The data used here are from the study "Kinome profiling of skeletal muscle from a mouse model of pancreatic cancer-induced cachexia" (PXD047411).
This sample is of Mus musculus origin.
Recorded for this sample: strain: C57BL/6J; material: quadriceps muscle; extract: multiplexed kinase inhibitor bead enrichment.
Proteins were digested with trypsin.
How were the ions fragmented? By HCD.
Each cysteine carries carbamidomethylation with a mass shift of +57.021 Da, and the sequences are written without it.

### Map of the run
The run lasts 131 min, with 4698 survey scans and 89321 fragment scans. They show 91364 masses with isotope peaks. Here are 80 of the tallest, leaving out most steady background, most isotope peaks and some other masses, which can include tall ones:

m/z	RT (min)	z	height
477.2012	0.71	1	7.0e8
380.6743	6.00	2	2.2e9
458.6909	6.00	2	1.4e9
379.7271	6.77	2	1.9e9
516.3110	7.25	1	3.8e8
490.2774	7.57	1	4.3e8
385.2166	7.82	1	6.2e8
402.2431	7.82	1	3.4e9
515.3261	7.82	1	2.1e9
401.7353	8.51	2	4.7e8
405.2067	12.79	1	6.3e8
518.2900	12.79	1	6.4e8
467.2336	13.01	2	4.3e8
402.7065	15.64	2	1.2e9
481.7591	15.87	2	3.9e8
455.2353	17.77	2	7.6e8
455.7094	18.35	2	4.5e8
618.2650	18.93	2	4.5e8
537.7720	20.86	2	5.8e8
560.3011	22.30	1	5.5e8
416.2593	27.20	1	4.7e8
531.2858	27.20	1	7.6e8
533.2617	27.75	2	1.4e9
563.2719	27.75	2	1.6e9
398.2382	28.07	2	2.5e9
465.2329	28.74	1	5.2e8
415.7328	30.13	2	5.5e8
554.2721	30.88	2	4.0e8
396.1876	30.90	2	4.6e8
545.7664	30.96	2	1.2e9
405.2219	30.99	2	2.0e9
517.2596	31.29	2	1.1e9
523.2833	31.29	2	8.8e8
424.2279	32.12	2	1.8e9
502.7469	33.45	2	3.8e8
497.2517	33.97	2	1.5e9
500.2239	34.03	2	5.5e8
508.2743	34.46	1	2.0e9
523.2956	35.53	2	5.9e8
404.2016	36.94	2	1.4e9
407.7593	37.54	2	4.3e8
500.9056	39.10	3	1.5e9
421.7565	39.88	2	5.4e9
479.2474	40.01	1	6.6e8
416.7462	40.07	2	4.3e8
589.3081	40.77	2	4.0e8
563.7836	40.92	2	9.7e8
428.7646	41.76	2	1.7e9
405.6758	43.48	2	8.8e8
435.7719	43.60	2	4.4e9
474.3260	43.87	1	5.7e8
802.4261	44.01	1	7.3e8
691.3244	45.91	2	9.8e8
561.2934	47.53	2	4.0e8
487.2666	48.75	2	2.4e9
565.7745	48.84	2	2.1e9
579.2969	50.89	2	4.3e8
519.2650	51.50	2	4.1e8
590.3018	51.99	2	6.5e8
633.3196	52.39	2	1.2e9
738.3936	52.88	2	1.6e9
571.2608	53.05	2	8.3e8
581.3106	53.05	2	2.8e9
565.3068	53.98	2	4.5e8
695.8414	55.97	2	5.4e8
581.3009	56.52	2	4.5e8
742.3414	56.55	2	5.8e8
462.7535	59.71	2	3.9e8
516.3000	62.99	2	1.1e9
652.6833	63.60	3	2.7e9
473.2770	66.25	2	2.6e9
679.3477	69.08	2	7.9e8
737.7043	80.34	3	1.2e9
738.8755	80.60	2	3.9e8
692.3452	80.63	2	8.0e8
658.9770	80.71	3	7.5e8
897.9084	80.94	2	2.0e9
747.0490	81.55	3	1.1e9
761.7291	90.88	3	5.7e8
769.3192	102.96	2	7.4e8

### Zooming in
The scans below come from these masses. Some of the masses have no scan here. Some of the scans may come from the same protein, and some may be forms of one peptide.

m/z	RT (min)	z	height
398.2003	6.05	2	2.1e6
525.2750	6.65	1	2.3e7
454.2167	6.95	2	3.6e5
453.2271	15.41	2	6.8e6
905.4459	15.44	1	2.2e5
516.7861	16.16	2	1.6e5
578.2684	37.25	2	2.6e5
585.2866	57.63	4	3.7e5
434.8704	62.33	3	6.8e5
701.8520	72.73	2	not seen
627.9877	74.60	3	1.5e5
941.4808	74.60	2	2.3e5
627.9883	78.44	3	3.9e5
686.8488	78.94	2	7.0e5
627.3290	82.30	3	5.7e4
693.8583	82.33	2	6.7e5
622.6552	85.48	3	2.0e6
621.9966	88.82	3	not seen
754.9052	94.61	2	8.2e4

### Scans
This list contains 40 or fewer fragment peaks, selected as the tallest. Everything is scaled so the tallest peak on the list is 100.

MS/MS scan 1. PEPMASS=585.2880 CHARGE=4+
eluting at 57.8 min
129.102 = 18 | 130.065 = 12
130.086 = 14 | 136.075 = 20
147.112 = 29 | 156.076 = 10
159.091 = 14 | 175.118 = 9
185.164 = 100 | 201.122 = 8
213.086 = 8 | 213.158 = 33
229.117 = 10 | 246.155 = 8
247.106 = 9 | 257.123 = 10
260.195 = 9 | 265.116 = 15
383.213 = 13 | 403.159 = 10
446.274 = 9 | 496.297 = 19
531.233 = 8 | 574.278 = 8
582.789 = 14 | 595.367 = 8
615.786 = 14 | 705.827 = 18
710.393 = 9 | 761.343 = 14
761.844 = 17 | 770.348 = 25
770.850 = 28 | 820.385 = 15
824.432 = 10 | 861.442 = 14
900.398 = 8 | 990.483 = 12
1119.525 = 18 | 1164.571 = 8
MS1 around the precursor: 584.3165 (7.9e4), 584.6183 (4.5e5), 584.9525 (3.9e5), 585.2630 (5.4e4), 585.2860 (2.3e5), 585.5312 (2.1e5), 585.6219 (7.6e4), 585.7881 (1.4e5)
Ions assigned: 175.118 -> y1, 246.155 -> y2, 383.213 -> y3, 496.297 -> y4, 595.367 -> y5, 710.393 -> y6, 824.432 -> y7, 1164.571 -> y10, 582.789 -> y10^2, 531.233 -> b8^2, 574.278 -> y10-17^2, 159.091 -> immonium W
Putative peptide: HPLHEWTCLPDQNDVIHAR (prob. 0.90)
Source protein: Nebulin (Neb, A0A571BF46)

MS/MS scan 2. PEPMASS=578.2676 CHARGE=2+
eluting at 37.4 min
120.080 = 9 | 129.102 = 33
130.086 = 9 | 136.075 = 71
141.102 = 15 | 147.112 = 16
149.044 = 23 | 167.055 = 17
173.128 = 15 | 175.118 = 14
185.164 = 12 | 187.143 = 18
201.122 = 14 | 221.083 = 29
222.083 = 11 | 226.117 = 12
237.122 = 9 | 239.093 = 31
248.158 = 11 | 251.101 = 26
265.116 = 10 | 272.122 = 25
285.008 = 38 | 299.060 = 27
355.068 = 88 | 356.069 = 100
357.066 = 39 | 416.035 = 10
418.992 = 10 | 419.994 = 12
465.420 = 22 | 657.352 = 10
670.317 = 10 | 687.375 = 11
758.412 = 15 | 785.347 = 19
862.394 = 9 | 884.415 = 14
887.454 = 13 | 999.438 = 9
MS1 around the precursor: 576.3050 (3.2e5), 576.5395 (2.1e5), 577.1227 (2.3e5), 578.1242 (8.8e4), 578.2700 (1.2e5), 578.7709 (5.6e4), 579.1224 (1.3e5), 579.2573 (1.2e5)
Ions assigned: no ion series assigned
Putative peptide: unknown

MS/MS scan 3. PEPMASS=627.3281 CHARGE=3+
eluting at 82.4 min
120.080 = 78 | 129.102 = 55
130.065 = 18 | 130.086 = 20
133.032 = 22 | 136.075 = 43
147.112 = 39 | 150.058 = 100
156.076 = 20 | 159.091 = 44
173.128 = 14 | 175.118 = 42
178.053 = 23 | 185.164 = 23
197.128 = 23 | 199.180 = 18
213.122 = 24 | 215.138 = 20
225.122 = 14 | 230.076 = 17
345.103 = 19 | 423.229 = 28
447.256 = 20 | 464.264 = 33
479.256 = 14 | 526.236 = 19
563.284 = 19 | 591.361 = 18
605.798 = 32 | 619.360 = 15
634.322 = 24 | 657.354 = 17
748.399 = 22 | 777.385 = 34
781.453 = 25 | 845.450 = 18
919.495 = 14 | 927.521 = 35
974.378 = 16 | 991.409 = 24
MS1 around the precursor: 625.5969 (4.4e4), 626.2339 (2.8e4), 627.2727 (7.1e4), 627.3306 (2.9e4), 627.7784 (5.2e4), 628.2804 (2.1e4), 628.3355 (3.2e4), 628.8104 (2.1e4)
Ions assigned: 175.118 -> y1, 619.360 -> y5, 748.399 -> y6, 845.450 -> y7, 423.229 -> y7^2, 591.361 -> b5, 781.453 -> y7-64, 225.122 -> b2-17
Putative peptide: IQIHVMPDTPEIM[+15.9949]LAR (prob. 0.90)
Source protein: Nebulin (Neb, A0A571BF46)

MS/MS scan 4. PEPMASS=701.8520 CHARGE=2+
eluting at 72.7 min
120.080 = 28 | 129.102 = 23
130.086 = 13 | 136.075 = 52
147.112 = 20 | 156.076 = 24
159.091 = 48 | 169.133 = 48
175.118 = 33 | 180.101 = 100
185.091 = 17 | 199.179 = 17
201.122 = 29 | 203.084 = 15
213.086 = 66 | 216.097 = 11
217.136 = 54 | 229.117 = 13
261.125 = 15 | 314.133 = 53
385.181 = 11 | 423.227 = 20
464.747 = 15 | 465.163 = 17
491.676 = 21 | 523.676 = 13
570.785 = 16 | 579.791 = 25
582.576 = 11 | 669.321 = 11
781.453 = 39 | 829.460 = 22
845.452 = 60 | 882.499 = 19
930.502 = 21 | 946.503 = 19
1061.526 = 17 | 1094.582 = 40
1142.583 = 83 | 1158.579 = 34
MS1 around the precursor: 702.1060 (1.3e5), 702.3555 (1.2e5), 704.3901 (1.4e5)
Ions assigned: 175.118 -> y1, 845.452 -> y7, 423.227 -> y7^2, 946.503 -> y8, 1061.526 -> y9, 1158.579 -> y10, 579.791 -> y10^2, 781.453 -> y7-64, 882.499 -> y8-64, 464.747 -> y8-18^2, 1094.582 -> y10-64, 570.785 -> y10-18^2, 217.136 -> a2, 314.133 -> int PDT
Putative peptide: IMPDTPEIM[+15.9949]LAR (prob. 0.70); or IMPDTP[+15.9949]EIMLAR (prob. 0.15)
Source protein: Nebulin (Neb, A0A571BF46)

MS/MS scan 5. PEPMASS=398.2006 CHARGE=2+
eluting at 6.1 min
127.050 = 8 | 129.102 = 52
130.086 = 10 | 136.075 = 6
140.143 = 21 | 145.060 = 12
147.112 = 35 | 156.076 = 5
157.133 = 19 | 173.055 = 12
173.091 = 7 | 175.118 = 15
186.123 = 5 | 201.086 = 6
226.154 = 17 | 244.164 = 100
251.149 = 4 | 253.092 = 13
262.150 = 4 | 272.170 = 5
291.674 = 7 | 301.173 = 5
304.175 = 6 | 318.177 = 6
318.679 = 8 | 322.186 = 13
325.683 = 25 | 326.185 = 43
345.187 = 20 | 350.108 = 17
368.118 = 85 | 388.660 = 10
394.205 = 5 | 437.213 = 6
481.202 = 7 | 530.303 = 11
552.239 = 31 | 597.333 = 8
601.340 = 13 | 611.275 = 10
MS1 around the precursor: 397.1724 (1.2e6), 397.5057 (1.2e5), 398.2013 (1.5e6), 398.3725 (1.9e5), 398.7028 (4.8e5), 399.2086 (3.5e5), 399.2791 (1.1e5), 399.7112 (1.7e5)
Ions assigned: 147.112 -> y1, 244.164 -> y2, 611.275 -> y5, 322.186 -> b3, 437.213 -> b4, 552.239 -> b5, 129.102 -> y1-18, 130.086 -> y1-17, 226.154 -> y2-18, 304.175 -> b3-18, 157.133 -> a2, 368.118 -> int HDD, 481.202 -> int IHDD
Putative peptide: AIHDDPK (prob. 0.99)
Source protein: Nebulin (Neb, A0A571BF46)

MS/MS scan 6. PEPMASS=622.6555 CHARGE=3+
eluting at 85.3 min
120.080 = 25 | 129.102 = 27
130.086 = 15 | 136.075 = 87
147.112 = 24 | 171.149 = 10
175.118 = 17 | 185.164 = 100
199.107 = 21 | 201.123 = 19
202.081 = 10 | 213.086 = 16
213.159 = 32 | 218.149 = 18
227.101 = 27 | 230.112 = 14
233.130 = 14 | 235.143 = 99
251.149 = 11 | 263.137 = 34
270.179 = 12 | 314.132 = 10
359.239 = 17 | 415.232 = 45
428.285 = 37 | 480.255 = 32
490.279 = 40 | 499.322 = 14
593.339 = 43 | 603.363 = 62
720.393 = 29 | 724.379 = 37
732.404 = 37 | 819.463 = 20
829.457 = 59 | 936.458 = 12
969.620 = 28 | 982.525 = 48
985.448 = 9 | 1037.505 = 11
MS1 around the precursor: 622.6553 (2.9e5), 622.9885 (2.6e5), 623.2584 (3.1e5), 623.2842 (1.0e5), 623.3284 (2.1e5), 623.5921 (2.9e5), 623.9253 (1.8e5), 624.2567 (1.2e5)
Ions assigned: 175.118 -> y1, 359.239 -> y3, 490.279 -> y4, 603.363 -> y5, 732.404 -> y6, 829.457 -> y7, 415.232 -> y7^2, 230.112 -> b2, 480.255 -> b4, 593.339 -> b5, 724.379 -> b6, 936.458 -> b8, 1037.505 -> b9, 213.086 -> b2-17, 314.132 -> int PDT
Putative peptide: TQIHIMPDTPEIMLAR (prob. 0.99)
Source protein: Nebulin (Neb, A0A571BF46)

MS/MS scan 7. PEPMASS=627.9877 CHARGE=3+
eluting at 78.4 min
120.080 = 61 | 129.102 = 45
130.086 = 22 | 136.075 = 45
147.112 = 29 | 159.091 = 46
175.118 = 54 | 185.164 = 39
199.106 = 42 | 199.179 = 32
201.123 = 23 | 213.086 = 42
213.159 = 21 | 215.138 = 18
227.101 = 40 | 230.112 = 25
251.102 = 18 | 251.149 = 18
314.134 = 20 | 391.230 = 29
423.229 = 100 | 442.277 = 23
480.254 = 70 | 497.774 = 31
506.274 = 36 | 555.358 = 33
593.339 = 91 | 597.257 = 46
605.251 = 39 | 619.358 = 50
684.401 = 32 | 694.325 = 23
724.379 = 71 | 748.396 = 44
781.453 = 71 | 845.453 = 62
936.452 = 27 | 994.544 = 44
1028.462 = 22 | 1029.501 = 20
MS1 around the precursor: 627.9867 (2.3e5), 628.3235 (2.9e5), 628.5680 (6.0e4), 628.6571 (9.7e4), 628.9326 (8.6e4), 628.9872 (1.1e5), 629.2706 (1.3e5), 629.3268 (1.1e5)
Against scan 6, the neutral mass is about 16.00 Da heavier. Shared peaks include that scan's b2, b4, b5, b6, b8 and y1. Shifted by that mass, divided by the ion's charge: scan 6's y4 to 506.274, y5 to 619.358, y6 to 748.396, y7 to 845.453, y7^2 to 423.229.
Ions assigned: 175.118 -> y1, 506.274 -> y4, 619.358 -> y5, 748.396 -> y6, 845.453 -> y7, 423.229 -> y7^2, 230.112 -> b2, 480.254 -> b4, 593.339 -> b5, 724.379 -> b6, 936.452 -> b8, 442.277 -> y4-64, 555.358 -> y5-64, 684.401 -> y6-64, 781.453 -> y7-64, 391.230 -> y7-64^2, 213.086 -> b2-17, 199.106 -> int TP, 227.101 -> int PE, 251.149 -> int IH, 314.134 -> int PDT
Putative peptide: TQIHIMPDTPEIM[+15.9949]LAR (prob. 0.99)
Source protein: Nebulin (Neb, A0A571BF46)

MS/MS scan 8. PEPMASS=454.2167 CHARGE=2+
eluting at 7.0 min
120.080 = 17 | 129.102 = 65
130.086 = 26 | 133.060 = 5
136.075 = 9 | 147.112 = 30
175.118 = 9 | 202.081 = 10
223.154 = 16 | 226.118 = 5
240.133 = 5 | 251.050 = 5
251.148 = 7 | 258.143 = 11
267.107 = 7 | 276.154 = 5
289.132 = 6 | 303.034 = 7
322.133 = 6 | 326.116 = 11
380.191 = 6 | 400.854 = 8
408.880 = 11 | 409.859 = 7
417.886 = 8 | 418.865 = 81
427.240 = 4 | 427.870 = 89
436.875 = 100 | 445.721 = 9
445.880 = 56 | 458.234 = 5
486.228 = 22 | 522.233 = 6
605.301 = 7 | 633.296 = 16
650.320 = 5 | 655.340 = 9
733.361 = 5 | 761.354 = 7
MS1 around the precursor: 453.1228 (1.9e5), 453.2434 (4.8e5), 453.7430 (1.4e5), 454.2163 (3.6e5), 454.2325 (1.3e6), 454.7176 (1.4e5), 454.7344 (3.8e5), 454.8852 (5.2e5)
Ions assigned: 147.112 -> y1, 522.233 -> y4, 202.081 -> b2, 129.102 -> y1-18, 130.086 -> y1-17, 458.234 -> y4-64
Putative peptide: SNALNM[+15.9949]NK (prob. 0.90)
Source protein: Nebulin (Neb, A0A571BF46)

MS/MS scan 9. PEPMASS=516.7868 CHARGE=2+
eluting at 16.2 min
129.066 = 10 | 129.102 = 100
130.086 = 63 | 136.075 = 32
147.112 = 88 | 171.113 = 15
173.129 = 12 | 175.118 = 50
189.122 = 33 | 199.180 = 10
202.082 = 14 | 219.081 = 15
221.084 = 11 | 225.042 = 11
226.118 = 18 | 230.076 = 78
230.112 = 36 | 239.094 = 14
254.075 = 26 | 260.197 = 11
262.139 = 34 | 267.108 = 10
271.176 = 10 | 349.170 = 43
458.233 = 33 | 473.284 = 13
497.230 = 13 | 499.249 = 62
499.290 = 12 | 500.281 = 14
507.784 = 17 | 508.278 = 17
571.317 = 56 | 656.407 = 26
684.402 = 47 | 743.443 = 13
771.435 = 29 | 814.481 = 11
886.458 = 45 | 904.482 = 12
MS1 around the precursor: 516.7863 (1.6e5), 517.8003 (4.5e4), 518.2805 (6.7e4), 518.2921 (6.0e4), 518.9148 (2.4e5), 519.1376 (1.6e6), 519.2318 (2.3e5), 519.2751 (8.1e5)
Ions assigned: 147.112 -> y1, 262.139 -> y2, 349.170 -> y3, 458.233 -> b4, 571.317 -> b5, 684.402 -> b6, 771.435 -> b7, 886.458 -> b8, 129.102 -> y1-18, 130.086 -> y1-17, 656.407 -> a6, 743.443 -> a7, 507.784 -> precursor-18^2, 508.278 -> precursor-17^2
Putative peptide: RATEILSDK (prob. 0.99)
Source protein: Nebulin (Neb, A0A571BF46)

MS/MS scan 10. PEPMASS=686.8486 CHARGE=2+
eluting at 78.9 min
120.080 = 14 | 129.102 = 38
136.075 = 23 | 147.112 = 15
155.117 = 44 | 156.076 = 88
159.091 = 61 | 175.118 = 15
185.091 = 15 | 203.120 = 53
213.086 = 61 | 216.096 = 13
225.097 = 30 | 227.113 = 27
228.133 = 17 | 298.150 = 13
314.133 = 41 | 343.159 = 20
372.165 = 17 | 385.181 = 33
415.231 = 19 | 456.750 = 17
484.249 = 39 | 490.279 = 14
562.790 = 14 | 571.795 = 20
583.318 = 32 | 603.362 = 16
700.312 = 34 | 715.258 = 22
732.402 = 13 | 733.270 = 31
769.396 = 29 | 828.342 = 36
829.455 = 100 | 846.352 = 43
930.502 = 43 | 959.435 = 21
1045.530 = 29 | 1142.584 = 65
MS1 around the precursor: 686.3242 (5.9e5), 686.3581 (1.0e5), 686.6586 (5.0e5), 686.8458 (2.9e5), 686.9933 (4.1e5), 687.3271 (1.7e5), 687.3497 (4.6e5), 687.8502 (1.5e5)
Ions assigned: 175.118 -> y1, 490.279 -> y4, 603.362 -> y5, 732.402 -> y6, 829.455 -> y7, 415.231 -> y7^2, 930.502 -> y8, 1045.530 -> y9, 1142.584 -> y10, 571.795 -> y10^2, 456.750 -> y8-18^2, 562.790 -> y10-18^2, 203.120 -> a2, 314.133 -> int PDT
Putative peptide: VMPDTPEIMLAR (prob. 0.99)
Source protein: Nebulin (Neb, A0A571BF46)

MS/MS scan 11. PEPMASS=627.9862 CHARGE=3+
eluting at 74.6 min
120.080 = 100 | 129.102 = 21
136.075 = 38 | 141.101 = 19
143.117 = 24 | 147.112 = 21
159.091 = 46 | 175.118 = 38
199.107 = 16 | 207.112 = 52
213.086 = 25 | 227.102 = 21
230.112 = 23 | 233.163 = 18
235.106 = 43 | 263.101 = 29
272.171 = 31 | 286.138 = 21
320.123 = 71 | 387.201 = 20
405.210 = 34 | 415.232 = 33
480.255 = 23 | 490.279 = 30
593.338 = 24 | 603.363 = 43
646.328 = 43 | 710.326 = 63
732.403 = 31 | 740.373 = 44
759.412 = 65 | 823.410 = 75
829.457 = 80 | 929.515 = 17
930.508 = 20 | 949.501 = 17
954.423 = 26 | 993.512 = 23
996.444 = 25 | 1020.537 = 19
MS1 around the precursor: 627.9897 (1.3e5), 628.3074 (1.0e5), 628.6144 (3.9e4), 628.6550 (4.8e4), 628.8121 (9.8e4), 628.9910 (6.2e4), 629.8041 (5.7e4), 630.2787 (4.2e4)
The same precursor as scan 7, but 4 min earlier. A modification may sit on another residue here, which would move the fragments between the two sites. Shared peaks include that scan's b2, b4, b5 and y1.
Ions assigned: 175.118 -> y1, 490.279 -> y4, 603.363 -> y5, 732.403 -> y6, 829.457 -> y7, 415.232 -> y7^2, 930.508 -> y8, 230.112 -> b2, 480.255 -> b4, 593.338 -> b5, 740.373 -> b6, 213.086 -> b2-17
Putative peptide: TQIHIM[+15.9949]PDTPEIMLAR (prob. 0.99)
Source protein: Nebulin (Neb, A0A571BF46)

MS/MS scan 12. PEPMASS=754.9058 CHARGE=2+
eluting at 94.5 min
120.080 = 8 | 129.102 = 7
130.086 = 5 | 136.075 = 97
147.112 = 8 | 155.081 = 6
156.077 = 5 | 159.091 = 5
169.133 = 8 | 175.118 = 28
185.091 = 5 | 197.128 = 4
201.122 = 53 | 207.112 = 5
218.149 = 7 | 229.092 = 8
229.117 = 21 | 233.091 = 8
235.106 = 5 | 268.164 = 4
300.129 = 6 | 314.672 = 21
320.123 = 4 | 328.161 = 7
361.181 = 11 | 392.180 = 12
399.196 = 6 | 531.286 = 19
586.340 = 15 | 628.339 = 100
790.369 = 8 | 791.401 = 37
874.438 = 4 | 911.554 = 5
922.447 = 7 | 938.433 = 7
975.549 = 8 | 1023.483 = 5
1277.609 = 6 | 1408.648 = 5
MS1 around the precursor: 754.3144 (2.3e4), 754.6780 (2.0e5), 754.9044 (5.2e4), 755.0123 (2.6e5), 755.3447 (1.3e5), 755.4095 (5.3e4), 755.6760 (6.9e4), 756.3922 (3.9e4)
Ions assigned: 147.112 -> y1, 218.149 -> y2, 975.549 -> y9, 586.340 -> y11^2, 129.102 -> y1-18, 130.086 -> y1-17, 201.122 -> y2-17, 911.554 -> y9-64, 233.091 -> b2-18, 320.123 -> b3-18, 136.075 -> immonium Y
Putative peptide: YSSPVDM[+15.9949]LGIVLAK (prob. 0.90)
Source protein: Nebulin (Neb, A0A571BF46)

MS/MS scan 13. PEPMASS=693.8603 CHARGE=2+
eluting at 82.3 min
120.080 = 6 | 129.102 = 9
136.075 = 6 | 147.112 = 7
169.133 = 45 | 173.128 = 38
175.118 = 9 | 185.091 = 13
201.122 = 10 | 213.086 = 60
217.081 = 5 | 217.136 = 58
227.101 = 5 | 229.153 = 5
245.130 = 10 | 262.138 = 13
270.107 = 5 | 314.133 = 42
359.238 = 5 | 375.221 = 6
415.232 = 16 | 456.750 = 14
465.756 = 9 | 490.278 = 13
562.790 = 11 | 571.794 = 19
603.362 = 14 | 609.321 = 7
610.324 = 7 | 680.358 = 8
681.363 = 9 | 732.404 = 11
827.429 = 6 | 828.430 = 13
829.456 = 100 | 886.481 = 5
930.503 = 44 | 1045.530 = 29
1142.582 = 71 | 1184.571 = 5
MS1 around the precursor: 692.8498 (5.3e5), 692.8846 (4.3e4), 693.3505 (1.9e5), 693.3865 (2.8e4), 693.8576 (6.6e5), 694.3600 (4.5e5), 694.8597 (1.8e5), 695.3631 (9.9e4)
Compared with scan 6, the neutral mass is about 479.24 Da lighter. Shared peaks include that scan's y1, y3, y4, y5, y6, y7 and y7^2.
Ions assigned: 175.118 -> y1, 359.238 -> y3, 490.278 -> y4, 603.362 -> y5, 732.404 -> y6, 829.456 -> y7, 415.232 -> y7^2, 930.503 -> y8, 465.756 -> y8^2, 1045.530 -> y9, 1142.582 -> y10, 571.794 -> y10^2, 245.130 -> b2, 456.750 -> y8-18^2, 562.790 -> y10-18^2, 217.136 -> a2, 185.091 -> int PD-28, 213.086 -> int PD, 217.081 -> int DT, 227.101 -> int PE, 314.133 -> int PDT
Putative peptide: IMPDTPEIMLAR (prob. 0.99)
Source protein: Nebulin (Neb, A0A571BF46)

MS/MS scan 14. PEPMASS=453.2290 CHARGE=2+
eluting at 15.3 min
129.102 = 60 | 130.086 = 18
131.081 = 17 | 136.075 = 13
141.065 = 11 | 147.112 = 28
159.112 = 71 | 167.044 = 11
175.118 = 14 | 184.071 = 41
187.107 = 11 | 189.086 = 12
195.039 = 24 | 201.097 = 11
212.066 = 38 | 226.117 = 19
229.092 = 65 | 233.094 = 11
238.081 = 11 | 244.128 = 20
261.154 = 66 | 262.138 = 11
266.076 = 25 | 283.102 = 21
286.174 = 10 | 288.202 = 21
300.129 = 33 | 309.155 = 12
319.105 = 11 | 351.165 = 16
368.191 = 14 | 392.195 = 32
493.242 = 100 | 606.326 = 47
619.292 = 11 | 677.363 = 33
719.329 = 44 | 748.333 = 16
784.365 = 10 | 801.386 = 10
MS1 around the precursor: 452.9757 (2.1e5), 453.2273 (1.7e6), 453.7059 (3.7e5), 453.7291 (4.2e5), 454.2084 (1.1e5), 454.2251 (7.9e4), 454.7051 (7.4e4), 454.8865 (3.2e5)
Ions assigned: 147.112 -> y1, 261.154 -> y2, 392.195 -> y3, 493.242 -> y4, 606.326 -> y5, 677.363 -> y6, 229.092 -> b2, 300.129 -> b3, 129.102 -> y1-18, 130.086 -> y1-17, 244.128 -> y2-17, 212.066 -> b2-17, 283.102 -> b3-17, 201.097 -> a2, 233.094 -> int TM, 286.174 -> int AIT
Putative peptide: NNAITMNK (prob. 0.99)
Source protein: Nebulin (Neb, A0A571BF46)

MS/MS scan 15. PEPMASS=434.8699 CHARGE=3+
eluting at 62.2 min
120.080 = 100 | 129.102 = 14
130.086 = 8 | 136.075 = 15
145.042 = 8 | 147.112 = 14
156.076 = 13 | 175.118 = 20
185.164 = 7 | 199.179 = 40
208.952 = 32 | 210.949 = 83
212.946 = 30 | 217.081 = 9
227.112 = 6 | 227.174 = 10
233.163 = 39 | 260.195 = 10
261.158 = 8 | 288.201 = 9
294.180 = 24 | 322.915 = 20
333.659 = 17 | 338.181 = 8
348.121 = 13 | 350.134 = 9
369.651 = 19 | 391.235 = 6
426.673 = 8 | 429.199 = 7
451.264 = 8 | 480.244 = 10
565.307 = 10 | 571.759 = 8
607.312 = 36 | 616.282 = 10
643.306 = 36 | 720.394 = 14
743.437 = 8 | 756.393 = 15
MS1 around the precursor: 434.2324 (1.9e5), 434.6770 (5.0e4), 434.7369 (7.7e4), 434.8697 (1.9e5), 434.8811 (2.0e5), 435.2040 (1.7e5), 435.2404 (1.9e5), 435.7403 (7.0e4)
Ions assigned: 175.118 -> y1, 338.181 -> y2, 451.264 -> y3, 565.307 -> y4, 616.282 -> y10^2, 571.759 -> y9-18^2, 429.199 -> precursor-17^3, 136.075 -> immonium Y
Putative peptide: AAEILSDNIYR + a calcium ion in place of two protons (+37.947 Da) (site open) (prob. 0.40)
Source protein: Nebulin (Neb, A0A571BF46), if the peptide is right

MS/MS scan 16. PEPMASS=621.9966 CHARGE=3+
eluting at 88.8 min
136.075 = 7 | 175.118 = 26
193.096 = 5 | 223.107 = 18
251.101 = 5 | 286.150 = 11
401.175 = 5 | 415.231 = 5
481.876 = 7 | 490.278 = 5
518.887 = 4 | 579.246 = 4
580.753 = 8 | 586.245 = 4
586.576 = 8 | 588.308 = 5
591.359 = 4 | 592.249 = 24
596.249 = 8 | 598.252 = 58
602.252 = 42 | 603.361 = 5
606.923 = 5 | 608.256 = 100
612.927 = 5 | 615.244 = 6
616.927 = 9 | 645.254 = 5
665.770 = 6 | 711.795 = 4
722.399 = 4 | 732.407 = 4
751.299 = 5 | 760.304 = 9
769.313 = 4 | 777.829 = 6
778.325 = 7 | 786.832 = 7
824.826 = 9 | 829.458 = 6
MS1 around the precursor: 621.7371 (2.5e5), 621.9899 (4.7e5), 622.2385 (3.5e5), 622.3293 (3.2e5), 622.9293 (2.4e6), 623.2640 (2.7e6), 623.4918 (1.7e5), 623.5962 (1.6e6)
Against scan 3, this peptide measures about 15.99 Da lighter. Shared peaks include that scan's b5 and y1. Shifted by that mass, divided by the ion's charge: scan 3's y5 to 603.361, y6 to 732.407, y7 to 829.458, y7^2 to 415.231.
Ions assigned: 175.118 -> y1, 490.278 -> y4, 603.361 -> y5, 732.407 -> y6, 829.458 -> y7, 415.231 -> y7^2, 591.359 -> b5, 722.399 -> b6
Putative peptide: IQIHVMPDTPEIMLAR (prob. 0.90)
Source protein: Nebulin (Neb, A0A571BF46)

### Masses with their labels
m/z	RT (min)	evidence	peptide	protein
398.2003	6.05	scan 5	AIHDDPK	Neb
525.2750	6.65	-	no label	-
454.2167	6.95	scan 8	SNALNM[+15.9949]NK	Neb
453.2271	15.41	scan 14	NNAITMNK	Neb
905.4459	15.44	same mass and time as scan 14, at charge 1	NNAITMNK	Neb
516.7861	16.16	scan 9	RATEILSDK	Neb
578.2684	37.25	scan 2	no label	-
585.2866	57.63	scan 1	HPLHEWTCLPDQNDVIHAR	Neb
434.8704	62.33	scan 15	AAEILSDNIYR and a calcium ion in place of two protons (+37.947 Da), position not fixed by the fragments (only a guess)	Neb, if the peptide is right
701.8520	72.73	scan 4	IMPDTPEIM[+15.9949]LAR (site uncertain)	Neb
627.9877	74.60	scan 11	TQIHIM[+15.9949]PDTPEIMLAR	Neb
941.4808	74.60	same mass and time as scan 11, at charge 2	TQIHIM[+15.9949]PDTPEIMLAR	Neb
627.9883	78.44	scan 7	TQIHIMPDTPEIM[+15.9949]LAR	Neb
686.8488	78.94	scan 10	VMPDTPEIMLAR	Neb
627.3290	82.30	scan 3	IQIHVMPDTPEIM[+15.9949]LAR	Neb
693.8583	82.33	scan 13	IMPDTPEIMLAR	Neb
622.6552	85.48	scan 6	TQIHIMPDTPEIMLAR	Neb
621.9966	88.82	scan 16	IQIHVMPDTPEIMLAR	Neb
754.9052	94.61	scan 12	YSSPVDM[+15.9949]LGIVLAK	Neb

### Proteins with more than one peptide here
- Scans 1, 3, 4, 5, 6, 7, 8, 9, 10, 11, 12, 13, 14 and 16: 10 peptides of Nebulin (Neb, A0A571BF46). These scans cover residues 2918-2926, 2951-2958, 2970-2985, 3107-3125, 3194-3201, 3213-3228, 3534-3540 and 3567-3580 of its 7488 residues. Scan 15 may belong here too.